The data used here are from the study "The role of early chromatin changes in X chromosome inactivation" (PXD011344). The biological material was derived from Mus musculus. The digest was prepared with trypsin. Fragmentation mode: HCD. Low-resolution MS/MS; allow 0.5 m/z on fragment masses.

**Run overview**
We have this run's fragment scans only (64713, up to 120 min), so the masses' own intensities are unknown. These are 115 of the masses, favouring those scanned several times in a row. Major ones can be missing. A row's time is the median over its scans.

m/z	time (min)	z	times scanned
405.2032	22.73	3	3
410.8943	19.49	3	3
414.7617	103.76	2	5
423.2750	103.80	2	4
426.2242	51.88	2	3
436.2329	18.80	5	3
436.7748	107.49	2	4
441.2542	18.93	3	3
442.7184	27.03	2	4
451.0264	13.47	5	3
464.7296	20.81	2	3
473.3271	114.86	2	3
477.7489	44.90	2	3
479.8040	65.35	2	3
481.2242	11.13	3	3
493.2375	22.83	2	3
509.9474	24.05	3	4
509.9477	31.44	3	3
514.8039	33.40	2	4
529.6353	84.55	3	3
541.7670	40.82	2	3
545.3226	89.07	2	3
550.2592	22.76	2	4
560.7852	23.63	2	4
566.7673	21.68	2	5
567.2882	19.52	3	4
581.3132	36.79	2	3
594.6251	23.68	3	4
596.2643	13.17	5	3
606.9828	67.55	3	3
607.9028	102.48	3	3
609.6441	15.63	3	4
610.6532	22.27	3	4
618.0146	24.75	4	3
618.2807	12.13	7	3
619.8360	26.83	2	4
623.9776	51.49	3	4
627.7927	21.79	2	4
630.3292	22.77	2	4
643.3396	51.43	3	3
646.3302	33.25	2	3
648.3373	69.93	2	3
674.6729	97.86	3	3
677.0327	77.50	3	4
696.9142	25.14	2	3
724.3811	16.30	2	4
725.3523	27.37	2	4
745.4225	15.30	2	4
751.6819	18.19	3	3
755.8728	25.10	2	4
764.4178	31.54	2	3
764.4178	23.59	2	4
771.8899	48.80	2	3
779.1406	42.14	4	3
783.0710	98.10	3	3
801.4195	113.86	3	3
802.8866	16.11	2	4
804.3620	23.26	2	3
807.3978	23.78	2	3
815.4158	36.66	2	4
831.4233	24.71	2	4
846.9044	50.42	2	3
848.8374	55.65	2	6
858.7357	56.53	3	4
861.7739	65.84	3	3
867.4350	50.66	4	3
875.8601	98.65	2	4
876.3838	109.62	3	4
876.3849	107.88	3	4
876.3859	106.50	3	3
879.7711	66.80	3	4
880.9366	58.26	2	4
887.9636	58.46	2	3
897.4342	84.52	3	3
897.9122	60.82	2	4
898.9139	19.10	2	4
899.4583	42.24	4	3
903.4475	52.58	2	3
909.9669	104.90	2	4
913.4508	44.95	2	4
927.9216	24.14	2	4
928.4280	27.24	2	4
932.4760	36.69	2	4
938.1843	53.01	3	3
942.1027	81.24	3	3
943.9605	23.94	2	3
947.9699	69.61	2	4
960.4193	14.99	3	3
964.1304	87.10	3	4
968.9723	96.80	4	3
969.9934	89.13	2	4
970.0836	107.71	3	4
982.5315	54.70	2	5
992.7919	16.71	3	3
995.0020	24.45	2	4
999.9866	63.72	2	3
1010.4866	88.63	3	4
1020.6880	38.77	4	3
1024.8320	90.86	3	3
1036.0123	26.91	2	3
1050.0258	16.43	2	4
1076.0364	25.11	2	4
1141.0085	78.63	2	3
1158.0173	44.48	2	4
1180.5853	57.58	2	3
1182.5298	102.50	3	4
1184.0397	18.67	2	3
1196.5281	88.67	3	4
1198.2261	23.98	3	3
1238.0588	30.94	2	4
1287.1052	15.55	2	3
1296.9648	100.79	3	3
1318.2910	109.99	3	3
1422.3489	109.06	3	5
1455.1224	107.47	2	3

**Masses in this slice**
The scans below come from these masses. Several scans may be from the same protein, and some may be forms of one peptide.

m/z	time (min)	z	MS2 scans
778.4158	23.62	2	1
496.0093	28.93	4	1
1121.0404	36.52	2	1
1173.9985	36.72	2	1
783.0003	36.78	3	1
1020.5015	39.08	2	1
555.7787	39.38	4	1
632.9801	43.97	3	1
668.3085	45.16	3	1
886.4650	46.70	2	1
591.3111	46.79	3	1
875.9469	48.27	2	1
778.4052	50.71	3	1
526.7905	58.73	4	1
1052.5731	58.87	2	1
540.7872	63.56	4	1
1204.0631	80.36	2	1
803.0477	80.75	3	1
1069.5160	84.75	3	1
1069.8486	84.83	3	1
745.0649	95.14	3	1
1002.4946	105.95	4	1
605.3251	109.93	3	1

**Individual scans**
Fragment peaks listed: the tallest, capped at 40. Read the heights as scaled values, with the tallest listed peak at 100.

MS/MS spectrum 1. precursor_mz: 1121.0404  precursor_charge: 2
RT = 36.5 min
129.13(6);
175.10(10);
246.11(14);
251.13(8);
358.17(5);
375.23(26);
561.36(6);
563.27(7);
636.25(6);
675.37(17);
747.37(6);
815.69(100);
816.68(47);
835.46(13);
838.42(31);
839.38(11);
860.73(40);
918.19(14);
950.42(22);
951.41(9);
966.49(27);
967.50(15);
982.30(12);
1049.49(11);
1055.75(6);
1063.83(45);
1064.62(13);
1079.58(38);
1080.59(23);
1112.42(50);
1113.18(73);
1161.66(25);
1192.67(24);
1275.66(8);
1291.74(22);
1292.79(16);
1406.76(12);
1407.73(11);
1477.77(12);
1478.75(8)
Proposed peptide: DYQDNKADVILKYNADEAR
Match confidence: high
Runners-up: none in contention
Peak annotations:
mz,ion
175.10,y1
246.11,y2
251.13,a2
358.17,y3-NH3
375.23,y3
561.36,y5
636.25,b5
675.37,y6
747.37,b6-NH3
835.46,b7
838.42,y7
839.38,y7 13C
860.73,y15^2
918.19,y16^2
950.42,b8
951.41,b8 13C
966.49,y8
967.50,y8 13C
982.30,y17^2
1049.49,b9
1063.83,y18^2
1079.58,y9
1080.59,y9 13C
1112.42,precursor-H2O^2
1192.67,y10
1275.66,b11
1291.74,y11
1292.79,y11 13C
1406.76,y12
1407.73,y12 13C
1477.77,y13
1478.75,y13 13C

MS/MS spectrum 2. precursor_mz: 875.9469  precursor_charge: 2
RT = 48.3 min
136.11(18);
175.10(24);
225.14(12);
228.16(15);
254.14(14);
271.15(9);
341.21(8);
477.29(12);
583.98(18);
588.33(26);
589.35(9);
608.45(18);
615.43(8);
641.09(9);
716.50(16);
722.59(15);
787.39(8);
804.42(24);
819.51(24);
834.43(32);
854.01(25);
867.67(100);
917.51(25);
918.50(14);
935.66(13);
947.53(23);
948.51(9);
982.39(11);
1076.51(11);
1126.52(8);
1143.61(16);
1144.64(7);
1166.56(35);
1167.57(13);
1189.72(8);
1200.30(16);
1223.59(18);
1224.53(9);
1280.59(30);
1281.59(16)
Proposed peptide: NRYQLEIPENFATR
Match confidence: high
Runners-up: none in contention
Peak annotations:
mz,ion
136.11,imm. Y
175.10,y1
254.14,b2-NH3
271.15,b2
477.29,y4-NH3
608.45,y5
787.39,b6-NH3
804.42,b6
834.43,y7
917.51,b7
918.50,b7 13C
947.53,y8
948.51,y8 13C
1076.51,y9
1126.52,b9-NH3
1143.61,b9
1144.64,b9 13C
1189.72,y10

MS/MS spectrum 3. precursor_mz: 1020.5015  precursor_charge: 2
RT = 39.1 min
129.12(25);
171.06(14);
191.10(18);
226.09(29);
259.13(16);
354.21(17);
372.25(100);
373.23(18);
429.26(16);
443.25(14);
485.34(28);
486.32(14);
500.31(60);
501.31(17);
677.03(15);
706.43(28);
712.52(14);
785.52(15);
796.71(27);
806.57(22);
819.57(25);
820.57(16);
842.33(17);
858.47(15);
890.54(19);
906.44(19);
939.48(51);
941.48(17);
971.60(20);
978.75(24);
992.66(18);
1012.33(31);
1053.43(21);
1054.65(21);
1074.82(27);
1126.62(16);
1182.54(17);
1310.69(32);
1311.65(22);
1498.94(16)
Proposed peptide: VAEELGMQEYAITNDKTK
Match confidence: high
Runners-up: none in contention
Peak annotations:
mz,ion
129.12,y1-H2O
171.06,b2
429.26,b4
706.43,y6
712.52,y12-H2O^2 or b7-H2O
806.57,y14^2
819.57,y7
820.57,y7 13C
858.47,b8
890.54,y8
1182.54,y10
1310.69,y11
1311.65,y11 13C
1498.94,y13

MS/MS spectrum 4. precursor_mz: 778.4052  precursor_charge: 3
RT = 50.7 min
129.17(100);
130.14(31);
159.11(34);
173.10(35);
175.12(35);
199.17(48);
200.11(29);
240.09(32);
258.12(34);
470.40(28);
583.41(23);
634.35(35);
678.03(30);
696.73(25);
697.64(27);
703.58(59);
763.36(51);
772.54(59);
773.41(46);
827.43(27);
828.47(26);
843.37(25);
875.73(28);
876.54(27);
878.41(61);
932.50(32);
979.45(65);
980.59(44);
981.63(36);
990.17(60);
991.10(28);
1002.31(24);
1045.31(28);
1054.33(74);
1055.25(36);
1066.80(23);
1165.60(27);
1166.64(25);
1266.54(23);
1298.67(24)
Proposed peptide: LLKDLIDKQTWTDEGSVSER
Match confidence: high
Runners-up: none in contention
Peak annotations:
mz,ion
159.11,imm. W
175.12,y1
199.17,a2
470.40,b4 or b8^2
583.41,b5 or y10^2
634.35,y6
678.03,b11^2
763.36,y7
772.54,precursor-H2O^3
875.73,y15^2
878.41,y8
932.50,y16^2
979.45,y9
980.59,y9 13C
990.17,y17^2
1045.31,y18-H2O^2
1054.33,y18^2
1165.60,y10
1166.64,y10 13C
1266.54,y11

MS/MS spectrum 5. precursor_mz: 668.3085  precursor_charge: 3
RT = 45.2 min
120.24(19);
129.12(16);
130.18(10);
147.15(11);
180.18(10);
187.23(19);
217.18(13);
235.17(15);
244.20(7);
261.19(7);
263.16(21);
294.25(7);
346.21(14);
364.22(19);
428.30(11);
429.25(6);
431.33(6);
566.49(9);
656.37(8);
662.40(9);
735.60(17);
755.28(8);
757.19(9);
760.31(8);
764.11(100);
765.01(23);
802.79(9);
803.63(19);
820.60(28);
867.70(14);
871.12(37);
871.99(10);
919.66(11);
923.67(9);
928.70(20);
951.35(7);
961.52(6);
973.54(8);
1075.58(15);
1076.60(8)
Proposed peptide: FDTIGMNAMANRDNASFK
Match confidence: fairly high
Runners-up: none in contention
Peak annotations:
mz,ion
120.24,imm. F
129.12,y1-H2O
147.15,y1
235.17,a2
263.16,b2
294.25,y2
346.21,b3-H2O
364.22,b3
566.49,y5
735.60,y13^2
764.11,y14^2
802.79,b15-H2O^2
820.60,y15^2
871.12,y16^2
928.70,y17^2
951.35,y8

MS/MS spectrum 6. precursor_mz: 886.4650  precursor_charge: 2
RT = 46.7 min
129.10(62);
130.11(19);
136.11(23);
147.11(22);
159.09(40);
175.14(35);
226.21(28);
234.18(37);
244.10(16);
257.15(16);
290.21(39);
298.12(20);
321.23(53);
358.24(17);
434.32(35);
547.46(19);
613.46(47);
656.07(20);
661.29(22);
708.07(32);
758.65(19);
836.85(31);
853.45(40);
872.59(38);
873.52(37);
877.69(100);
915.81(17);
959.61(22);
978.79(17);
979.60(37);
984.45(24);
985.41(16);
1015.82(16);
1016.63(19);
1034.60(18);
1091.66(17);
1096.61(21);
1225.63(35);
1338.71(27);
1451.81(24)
Proposed peptide: AGQTPQERVEEILSSK
Match confidence: high
Runners-up: none in contention
Peak annotations:
mz,ion
129.10,b2
147.11,y1
234.18,y2
257.15,b3
321.23,y3
358.24,b4
434.32,y4
547.46,y5
613.46,b11^2
708.07,y12^2
758.65,y13^2
877.69,precursor-H2O^2
1096.61,b10
1225.63,b11
1338.71,b12
1451.81,b13

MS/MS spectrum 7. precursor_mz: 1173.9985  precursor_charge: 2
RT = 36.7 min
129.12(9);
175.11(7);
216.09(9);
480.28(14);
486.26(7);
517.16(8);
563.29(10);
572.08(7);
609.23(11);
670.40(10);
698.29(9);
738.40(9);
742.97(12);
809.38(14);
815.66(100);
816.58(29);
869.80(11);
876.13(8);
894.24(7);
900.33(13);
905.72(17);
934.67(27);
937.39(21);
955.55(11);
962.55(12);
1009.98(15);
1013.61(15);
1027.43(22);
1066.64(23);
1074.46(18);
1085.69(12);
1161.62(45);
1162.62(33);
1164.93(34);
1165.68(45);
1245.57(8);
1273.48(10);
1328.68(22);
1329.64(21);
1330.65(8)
Proposed peptide: SQLECHSDQNMHQAEEWFK
Match confidence: high
Runners-up: none in contention
Peak annotations:
mz,ion
129.12,y1-H2O
216.09,b2
480.28,y3
609.23,y4
698.29,b6
738.40,y5
809.38,y6
869.80,b15^2
894.24,y14^2
900.33,b8
937.39,y7
1009.98,y16^2
1027.43,b17^2
1066.64,y17^2
1074.46,y8
1164.93,precursor-H2O^2
1273.48,b11

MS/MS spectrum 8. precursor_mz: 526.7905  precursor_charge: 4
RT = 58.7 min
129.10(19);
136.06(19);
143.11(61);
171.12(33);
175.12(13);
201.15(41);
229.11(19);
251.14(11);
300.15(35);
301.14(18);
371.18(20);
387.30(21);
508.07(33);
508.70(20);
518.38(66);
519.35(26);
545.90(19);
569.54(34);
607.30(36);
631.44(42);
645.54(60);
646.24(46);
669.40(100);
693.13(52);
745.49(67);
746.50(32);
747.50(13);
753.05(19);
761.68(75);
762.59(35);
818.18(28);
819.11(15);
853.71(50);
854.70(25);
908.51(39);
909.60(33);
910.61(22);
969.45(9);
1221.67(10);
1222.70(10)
Proposed peptide: VADIALHYANKYNIMLVR
Match confidence: high
Runners-up: none in contention
Peak annotations:
mz,ion
136.06,imm. Y
143.11,a2
171.12,b2
175.12,y1
371.18,a4
387.30,y3
508.07,y12^3
518.38,y4
519.35,y4 13C
545.90,y13^3
569.54,y14^3
607.30,y15^3
631.44,y5
645.54,y16^3
669.40,y17^3
693.13,y11^2
745.49,y6
746.50,y6 13C
761.68,y12^2
818.18,y13^2
853.71,y14^2
908.51,y7
1221.67,y10

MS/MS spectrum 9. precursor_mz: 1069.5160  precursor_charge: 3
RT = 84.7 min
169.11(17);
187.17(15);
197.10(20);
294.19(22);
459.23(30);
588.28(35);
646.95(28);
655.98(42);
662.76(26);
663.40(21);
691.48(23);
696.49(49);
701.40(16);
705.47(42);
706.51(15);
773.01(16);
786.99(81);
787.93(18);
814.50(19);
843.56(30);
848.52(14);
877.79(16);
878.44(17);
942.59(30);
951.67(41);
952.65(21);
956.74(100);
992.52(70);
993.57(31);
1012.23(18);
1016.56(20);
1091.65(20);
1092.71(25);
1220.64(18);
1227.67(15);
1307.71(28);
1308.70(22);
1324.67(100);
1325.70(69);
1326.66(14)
Proposed peptide: LTPPVQEEMGHCDSVYLSEVGDTQVVVFK
Match confidence: fairly high
Runners-up: none in contention
Peak annotations:
mz,ion
187.17,a2
197.10,b2-H2O or y3^2
294.19,y2
701.40,y6-H2O
992.52,y9
993.57,y9 13C
1091.65,y10 or y20^2
1220.64,y11
1307.71,y12

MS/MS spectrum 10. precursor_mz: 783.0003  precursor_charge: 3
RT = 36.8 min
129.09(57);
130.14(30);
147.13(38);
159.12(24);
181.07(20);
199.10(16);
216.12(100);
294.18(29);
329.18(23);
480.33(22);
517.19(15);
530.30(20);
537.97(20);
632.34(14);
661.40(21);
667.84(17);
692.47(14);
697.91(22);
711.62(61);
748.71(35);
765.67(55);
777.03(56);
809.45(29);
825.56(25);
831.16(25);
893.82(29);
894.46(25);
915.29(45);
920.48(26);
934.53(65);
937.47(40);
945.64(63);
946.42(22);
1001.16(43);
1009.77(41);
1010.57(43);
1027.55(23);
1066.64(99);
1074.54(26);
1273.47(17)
The same neutral mass as scan 7, at another charge and at about the same time. Shared peaks include that scan's b17^2, y3, y6, y7, y8, y14^2, y16^2 and y17^2.
Proposed peptide: SQLECHSDQNMHQAEEWFK
Match confidence: high
Runners-up: none in contention
Peak annotations:
mz,ion
129.09,y1-H2O
147.13,y1
159.12,imm. W
199.10,b2-NH3
216.12,b2
294.18,y2
329.18,b3
480.33,y3
537.97,y8^2
711.62,y17^3
777.03,precursor-H2O^3
809.45,y6
825.56,y13^2
893.82,y14^2
920.48,y7-NH3
934.53,b16^2
937.47,y7
945.64,y15^2
1009.77,y16^2
1027.55,b17^2
1066.64,y17^2
1074.54,y8
1273.47,b11

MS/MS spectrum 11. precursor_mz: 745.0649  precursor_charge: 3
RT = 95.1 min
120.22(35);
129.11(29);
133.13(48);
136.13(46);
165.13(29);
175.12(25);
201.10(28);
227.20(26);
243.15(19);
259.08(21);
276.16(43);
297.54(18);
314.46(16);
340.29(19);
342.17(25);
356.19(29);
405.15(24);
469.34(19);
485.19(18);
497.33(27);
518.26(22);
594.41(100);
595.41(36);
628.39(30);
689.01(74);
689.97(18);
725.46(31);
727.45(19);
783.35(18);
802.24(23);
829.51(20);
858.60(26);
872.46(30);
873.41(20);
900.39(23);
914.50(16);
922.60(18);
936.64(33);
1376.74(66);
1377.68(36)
Proposed peptide: FQELLLLPEDYFMPPPKR
Match confidence: high
Runners-up: none in contention
Peak annotations:
mz,ion
120.22,imm. F
136.13,imm. Y
175.12,y1
259.08,b2-NH3
276.16,b2
405.15,b3
497.33,y4
518.26,b4
594.41,y5
595.41,y5 13C
689.01,y11^2
725.46,y6
727.45,b6-NH3
802.24,y13^2
829.51,a7
858.60,y14^2
872.46,y7
873.41,y7 13C
936.64,b8-H2O
1376.74,y11
1377.68,y11 13C

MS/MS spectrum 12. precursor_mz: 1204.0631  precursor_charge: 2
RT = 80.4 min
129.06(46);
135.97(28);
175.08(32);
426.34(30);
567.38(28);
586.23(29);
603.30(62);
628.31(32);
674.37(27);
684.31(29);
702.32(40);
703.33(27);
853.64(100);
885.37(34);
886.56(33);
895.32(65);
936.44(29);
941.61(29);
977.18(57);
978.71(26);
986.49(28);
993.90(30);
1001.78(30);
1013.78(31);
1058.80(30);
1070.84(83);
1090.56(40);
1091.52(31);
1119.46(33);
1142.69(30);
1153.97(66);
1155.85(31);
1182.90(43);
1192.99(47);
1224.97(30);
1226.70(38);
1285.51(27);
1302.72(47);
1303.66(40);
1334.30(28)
Proposed peptide: ASSSAQAVPPSSCDFSPGDLVWAK
Match confidence: low
Runners-up: none in contention
Peak annotations:
mz,ion
129.06,y1-H2O
586.23,b7-NH3
603.30,b7
674.37,a8
684.31,b8-H2O
702.32,b8
853.64,y16^2
885.37,y8
1119.46,y10

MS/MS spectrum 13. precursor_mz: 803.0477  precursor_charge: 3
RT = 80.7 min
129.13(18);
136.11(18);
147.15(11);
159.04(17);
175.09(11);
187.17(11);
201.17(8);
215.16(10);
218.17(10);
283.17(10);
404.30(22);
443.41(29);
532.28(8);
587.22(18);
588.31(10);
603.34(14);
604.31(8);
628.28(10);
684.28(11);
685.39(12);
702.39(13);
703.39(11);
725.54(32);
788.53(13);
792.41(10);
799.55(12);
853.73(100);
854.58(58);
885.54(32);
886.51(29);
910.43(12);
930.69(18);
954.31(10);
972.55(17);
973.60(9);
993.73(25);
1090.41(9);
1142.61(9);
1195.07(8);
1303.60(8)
Proposed peptide: ASSSAQAVPPSSCDFSPGDLVWAK
Match confidence: fairly high
Runners-up: none in contention
Peak annotations:
mz,ion
129.13,y1-H2O
147.15,y1
201.17,y2-NH3
218.17,y2
404.30,y3
443.41,y8^2
532.28,b6
587.22,b13^2
603.34,b7
685.39,b8-NH3
702.39,b8
788.53,y7
799.55,b9
853.73,y16^2
885.54,y8
972.55,y9
973.60,y9 13C
993.73,b21-H2O^2 or y19-H2O^2

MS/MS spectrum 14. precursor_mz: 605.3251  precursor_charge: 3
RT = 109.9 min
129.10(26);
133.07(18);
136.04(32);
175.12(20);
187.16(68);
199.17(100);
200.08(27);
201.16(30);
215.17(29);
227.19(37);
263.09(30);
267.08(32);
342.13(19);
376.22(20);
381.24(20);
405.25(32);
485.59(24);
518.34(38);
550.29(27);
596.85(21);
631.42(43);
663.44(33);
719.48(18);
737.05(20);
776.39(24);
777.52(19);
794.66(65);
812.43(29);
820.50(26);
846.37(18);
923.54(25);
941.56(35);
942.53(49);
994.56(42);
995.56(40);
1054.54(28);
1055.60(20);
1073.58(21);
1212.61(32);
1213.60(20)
Proposed peptide: IIDFLSALEGFKVMCK
Match confidence: high
Runners-up: none in contention
Peak annotations:
mz,ion
129.10,y1-H2O
199.17,a2
227.19,b2
342.13,b3
376.22,y10^3
381.24,y3
405.25,y11^3
663.44,y12^2
737.05,y13^2
794.66,y14^2
812.43,y7
941.56,y8
1054.54,y9
1055.60,y9 13C
1212.61,y11
1213.60,y11 13C

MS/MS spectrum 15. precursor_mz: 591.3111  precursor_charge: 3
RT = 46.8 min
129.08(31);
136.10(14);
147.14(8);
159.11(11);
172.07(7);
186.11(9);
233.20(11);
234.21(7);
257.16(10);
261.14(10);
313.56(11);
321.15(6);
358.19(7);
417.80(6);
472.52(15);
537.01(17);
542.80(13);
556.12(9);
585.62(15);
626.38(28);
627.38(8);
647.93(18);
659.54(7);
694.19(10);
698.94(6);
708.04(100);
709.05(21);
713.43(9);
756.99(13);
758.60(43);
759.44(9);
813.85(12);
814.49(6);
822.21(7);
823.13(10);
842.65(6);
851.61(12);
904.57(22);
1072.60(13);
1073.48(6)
Same neutral mass as scan 6, at another charge and at about the same time. Shared peaks include scan 6's b3, b4, y1, y3, y12^2 and y13^2.
Proposed peptide: AGQTPQERVEEILSSK
Match confidence: high
Runners-up: none in contention
Peak annotations:
mz,ion
129.08,b2 or y1-H2O
147.14,y1
257.16,b3
321.15,y3
358.19,b4
472.52,y12^3
585.62,precursor-H2O^3
659.54,y11^2
698.94,y12-H2O^2
708.04,y12^2
758.60,y13^2
904.57,y8

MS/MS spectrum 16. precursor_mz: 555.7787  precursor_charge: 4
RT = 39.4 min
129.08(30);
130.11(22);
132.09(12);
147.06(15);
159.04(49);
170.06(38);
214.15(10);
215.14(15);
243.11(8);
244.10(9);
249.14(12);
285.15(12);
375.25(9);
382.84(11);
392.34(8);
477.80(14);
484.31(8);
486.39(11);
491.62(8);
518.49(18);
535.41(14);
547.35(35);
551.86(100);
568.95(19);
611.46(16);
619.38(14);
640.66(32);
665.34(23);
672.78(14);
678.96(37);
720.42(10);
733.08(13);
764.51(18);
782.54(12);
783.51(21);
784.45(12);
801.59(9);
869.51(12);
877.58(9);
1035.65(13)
Proposed peptide: WDSETHNESVSALVDKFKK
Match confidence: high
Runners-up: none in contention
Peak annotations:
mz,ion
129.08,y1-H2O
147.06,y1
159.04,imm. W
382.84,y6^2
518.49,y9^2
611.46,y11^2 or y16^3
619.38,b5
640.66,y17^3
665.34,y5
678.96,y18^3
733.08,y13^2
764.51,y6
801.59,y14^2
877.58,y7
1035.65,y9

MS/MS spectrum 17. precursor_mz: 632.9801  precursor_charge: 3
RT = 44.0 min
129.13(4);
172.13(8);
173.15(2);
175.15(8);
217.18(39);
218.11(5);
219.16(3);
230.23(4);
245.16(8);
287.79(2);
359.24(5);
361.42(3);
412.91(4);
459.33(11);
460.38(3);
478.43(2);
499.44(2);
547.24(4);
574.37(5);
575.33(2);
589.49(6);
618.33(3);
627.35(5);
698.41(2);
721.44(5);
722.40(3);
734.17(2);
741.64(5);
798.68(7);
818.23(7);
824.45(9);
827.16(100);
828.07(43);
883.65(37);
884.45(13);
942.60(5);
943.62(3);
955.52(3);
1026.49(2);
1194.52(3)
Proposed peptide: MLGNGRLEAMCFDGVKR
Match confidence: high
Runners-up: none in contention
Peak annotations:
mz,ion
175.15,y1
217.18,a2
230.23,y4^2
245.16,b2
287.79,y5^2
361.42,y6^2
412.91,y7^2
459.33,y4
460.38,y4 13C
478.43,y8^2
574.37,y5
575.33,y5 13C
721.44,y6
722.40,y6 13C
741.64,y13^2
798.68,y14^2
824.45,y7
827.16,y15^2
883.65,y16^2
942.60,b9
943.62,b9 13C
955.52,y8
1026.49,y9

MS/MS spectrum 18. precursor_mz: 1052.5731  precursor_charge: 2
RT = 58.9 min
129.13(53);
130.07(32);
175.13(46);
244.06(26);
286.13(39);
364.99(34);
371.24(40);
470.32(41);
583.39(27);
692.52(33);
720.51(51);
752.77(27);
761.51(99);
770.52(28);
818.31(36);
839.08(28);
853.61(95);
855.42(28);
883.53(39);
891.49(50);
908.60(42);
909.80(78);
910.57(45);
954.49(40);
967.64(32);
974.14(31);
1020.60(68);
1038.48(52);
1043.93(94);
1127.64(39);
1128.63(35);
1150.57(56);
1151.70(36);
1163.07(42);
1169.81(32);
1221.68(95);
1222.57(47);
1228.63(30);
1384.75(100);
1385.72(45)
Same neutral mass as scan 8, at another charge and at about the same time. The peaks in common include that scan's y1, y7, y10, y12^2 and y14^2.
Proposed peptide: VADIALHYANKYNIMLVR
Match confidence: high
Runners-up: none in contention
Peak annotations:
mz,ion
175.13,y1
286.13,b3
371.24,a4
470.32,b5
583.39,b6
720.51,b7
761.51,y12^2
853.61,y14^2
855.42,a8
883.53,b8
908.60,y7
954.49,b9
967.64,y16^2
1043.93,precursor-H2O^2
1150.57,y9
1151.70,y9 13C
1221.68,y10
1222.57,y10 13C
1384.75,y11
1385.72,y11 13C

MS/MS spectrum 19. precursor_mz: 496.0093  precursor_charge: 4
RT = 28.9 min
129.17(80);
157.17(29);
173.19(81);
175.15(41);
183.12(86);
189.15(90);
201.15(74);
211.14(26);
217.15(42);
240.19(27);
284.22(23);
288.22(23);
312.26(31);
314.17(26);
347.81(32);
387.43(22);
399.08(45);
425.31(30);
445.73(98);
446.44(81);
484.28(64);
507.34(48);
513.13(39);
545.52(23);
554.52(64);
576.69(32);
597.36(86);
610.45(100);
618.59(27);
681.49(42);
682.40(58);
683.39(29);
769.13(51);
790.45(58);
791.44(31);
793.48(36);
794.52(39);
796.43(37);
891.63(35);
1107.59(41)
Proposed peptide: EVCLATEKPTINGEAIHR
Match confidence: fairly high
Runners-up: none in contention
Peak annotations:
mz,ion
157.17,y1-H2O
175.15,y1
201.15,a2
211.14,b2-H2O
312.26,y2
314.17,b3-H2O
425.31,y3
513.13,y14^3
545.52,y10-H2O^2
554.52,y10^2
618.59,y11^2
682.40,y6
683.39,y6 13C
769.13,y14^2
796.43,y7
1107.59,y10

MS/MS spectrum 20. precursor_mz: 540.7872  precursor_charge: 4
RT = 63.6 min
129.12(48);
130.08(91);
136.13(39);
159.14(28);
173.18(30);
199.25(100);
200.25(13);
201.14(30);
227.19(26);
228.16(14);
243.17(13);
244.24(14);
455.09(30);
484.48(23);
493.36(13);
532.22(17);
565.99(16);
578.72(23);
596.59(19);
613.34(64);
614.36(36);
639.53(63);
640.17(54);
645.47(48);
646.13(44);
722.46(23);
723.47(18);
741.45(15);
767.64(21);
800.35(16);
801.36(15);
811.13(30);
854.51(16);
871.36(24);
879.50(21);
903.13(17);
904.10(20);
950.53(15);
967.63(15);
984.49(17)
Proposed peptide: M[+15.9949]PLPQTGAPGPEVKSPREPR
Match confidence: low
Runners-up: none in contention
Peak annotations:
mz,ion
201.14,y3^2
227.19,b2-H2O
455.09,b4
532.22,b11^2
639.53,y18^3
646.13,b13^2
741.45,y6 or b7
950.53,y8-H2O
984.49,b19-H2O^2

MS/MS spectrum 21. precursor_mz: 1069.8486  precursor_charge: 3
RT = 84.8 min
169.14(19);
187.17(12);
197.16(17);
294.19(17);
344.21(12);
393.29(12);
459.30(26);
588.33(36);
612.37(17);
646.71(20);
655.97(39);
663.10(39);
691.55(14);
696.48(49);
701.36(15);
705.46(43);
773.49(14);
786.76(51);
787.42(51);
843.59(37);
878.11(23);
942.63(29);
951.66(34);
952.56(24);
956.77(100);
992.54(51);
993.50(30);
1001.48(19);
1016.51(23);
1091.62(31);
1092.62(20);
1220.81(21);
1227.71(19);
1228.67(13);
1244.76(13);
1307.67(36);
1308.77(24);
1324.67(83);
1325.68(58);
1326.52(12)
Proposed peptide: LTPPVQEEMGHCDSVYLSEVGDTQVVVFK via the M+1 peak
Match confidence: low
Runners-up: LTPPVQ[+0.9840]EEMGHCDSVYLSEVGDTQVVVFK (very low)
Peak annotations for the first candidate:
mz,ion
187.17,a2
197.16,b2-H2O or y3^2
294.19,y2
393.29,y3
701.36,y6-H2O
992.54,y9
993.50,y9 13C
1091.62,y10
1092.62,y10 13C
1220.81,y11
1244.76,b23^2
1307.67,y12

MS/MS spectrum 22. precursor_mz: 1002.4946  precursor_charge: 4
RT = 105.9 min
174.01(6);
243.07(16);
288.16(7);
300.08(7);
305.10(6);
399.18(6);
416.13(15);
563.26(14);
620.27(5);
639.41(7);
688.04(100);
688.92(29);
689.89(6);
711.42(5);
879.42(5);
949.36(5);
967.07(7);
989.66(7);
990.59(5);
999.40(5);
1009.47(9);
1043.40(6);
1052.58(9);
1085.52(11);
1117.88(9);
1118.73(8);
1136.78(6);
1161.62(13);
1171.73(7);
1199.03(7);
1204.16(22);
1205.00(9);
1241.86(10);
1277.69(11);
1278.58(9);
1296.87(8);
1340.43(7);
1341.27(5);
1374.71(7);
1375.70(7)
Proposed peptide: [+42.0106]-MNQFGPSALINLSSFSSVKPEPASTPPQGSMANSTTVGK
Match confidence: fairly high
Runners-up: none in contention
Peak annotations:
mz,ion
174.01,b1
288.16,b2
399.18,b3-NH3
416.13,b3
563.26,b4
620.27,b5
639.41,y13^2
688.04,y14^2
1043.40,y21^2
1052.58,y11
1277.69,y13
1278.58,y13 13C
1296.87,y26^2
1340.43,y27^2
1374.71,y14
1375.70,y14 13C

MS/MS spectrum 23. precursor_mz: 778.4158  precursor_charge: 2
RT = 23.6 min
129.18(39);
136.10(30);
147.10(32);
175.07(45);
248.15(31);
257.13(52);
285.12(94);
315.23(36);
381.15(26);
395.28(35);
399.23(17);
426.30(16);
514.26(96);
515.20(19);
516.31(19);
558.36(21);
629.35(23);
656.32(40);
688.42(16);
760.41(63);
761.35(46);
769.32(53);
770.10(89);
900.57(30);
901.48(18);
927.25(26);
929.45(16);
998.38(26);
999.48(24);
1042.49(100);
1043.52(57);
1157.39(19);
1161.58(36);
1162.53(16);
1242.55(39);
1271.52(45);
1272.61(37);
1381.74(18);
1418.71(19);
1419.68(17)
Proposed peptide: ARGQQDVLSSPLER
Match confidence: fairly high
Runners-up: none in contention
Peak annotations:
mz,ion
175.07,y1
257.13,a3
285.12,b3
395.28,b4-H2O
399.23,y3-H2O
514.26,y4
515.20,y4 13C
656.32,b6
688.42,y6
769.32,precursor-H2O^2
900.57,y8
901.48,y8 13C
1042.49,b10
1043.52,b10 13C
1271.52,y11
1272.61,y11 13C
1381.74,b13

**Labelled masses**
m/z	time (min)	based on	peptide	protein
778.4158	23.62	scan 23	ARGQQDVLSSPLER	Ncaph
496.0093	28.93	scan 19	EVCLATEKPTINGEAIHR	Msh6
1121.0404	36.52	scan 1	DYQDNKADVILKYNADEAR	Eif1ax (or a close relative)
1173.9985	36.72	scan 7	SQLECHSDQNMHQAEEWFK	Nefm
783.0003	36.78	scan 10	SQLECHSDQNMHQAEEWFK	Nefm
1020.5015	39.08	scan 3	VAEELGMQEYAITNDKTK	Drosha
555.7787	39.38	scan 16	WDSETHNESVSALVDKFKK	Ncaph
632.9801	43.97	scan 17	MLGNGRLEAMCFDGVKR	Eif1ax
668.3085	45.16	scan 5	FDTIGMNAMANRDNASFK	Cebpz
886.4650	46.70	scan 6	AGQTPQERVEEILSSK	Far1
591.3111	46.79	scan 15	AGQTPQERVEEILSSK	Far1
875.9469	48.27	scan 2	NRYQLEIPENFATR	Msh6
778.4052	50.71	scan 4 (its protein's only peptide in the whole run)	LLKDLIDKQTWTDEGSVSER	Erap1 (rests on one peptide)
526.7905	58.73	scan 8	VADIALHYANKYNIMLVR	Cct8
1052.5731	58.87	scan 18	VADIALHYANKYNIMLVR	Cct8
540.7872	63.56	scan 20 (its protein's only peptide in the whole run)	M[+15.9949]PLPQTGAPGPEVKSPREPR (only a guess)	Exoc3l4, if the peptide is right (rests on one peptide)
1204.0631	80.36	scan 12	ASSSAQAVPPSSCDFSPGDLVWAK (uncertain)	Msh6, if the peptide is right
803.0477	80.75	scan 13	ASSSAQAVPPSSCDFSPGDLVWAK	Msh6
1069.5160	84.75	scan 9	LTPPVQEEMGHCDSVYLSEVGDTQVVVFK	Cct8
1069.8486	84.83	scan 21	LTPPVQEEMGHCDSVYLSEVGDTQVVVFK via the M+1 peak (uncertain)	Cct8
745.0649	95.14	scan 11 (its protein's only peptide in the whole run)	FQELLLLPEDYFMPPPKR	Neurl4 (rests on one peptide)
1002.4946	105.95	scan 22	[+42.0106]-MNQFGPSALINLSSFSSVKPEPASTPPQGSMANSTTVGK	Taf12
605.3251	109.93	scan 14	IIDFLSALEGFKVMCK	Msh6

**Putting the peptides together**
- Scans 1 and 17: 2 peptides of Eukaryotic translation initiation factor 1A, X-chromosomal (Eif1ax, Q8BMJ3). These scans cover residues 41-57 and 83-101 of its 144 residues. 1 of the peptides could also come from a close relative.
- Scans 2, 13, 14 and 19: 4 peptides of DNA mismatch repair protein Msh6 (Msh6, P54276). These scans cover residues 76-99, 852-867, 972-985 and 1333-1350 of its 1358 residues. Scan 12 may belong here too.
- Scans 8, 9, 18 and 21: 2 peptides of T-complex protein 1 subunit theta (Cct8, P42932). These scans cover residues 297-314 and 336-364 of its 548 residues.
- Scans 16 and 23: 2 peptides of Condensin complex subunit 2 (Ncaph, Q8C156). These scans cover residues 16-29 and 321-339 of its 731 residues.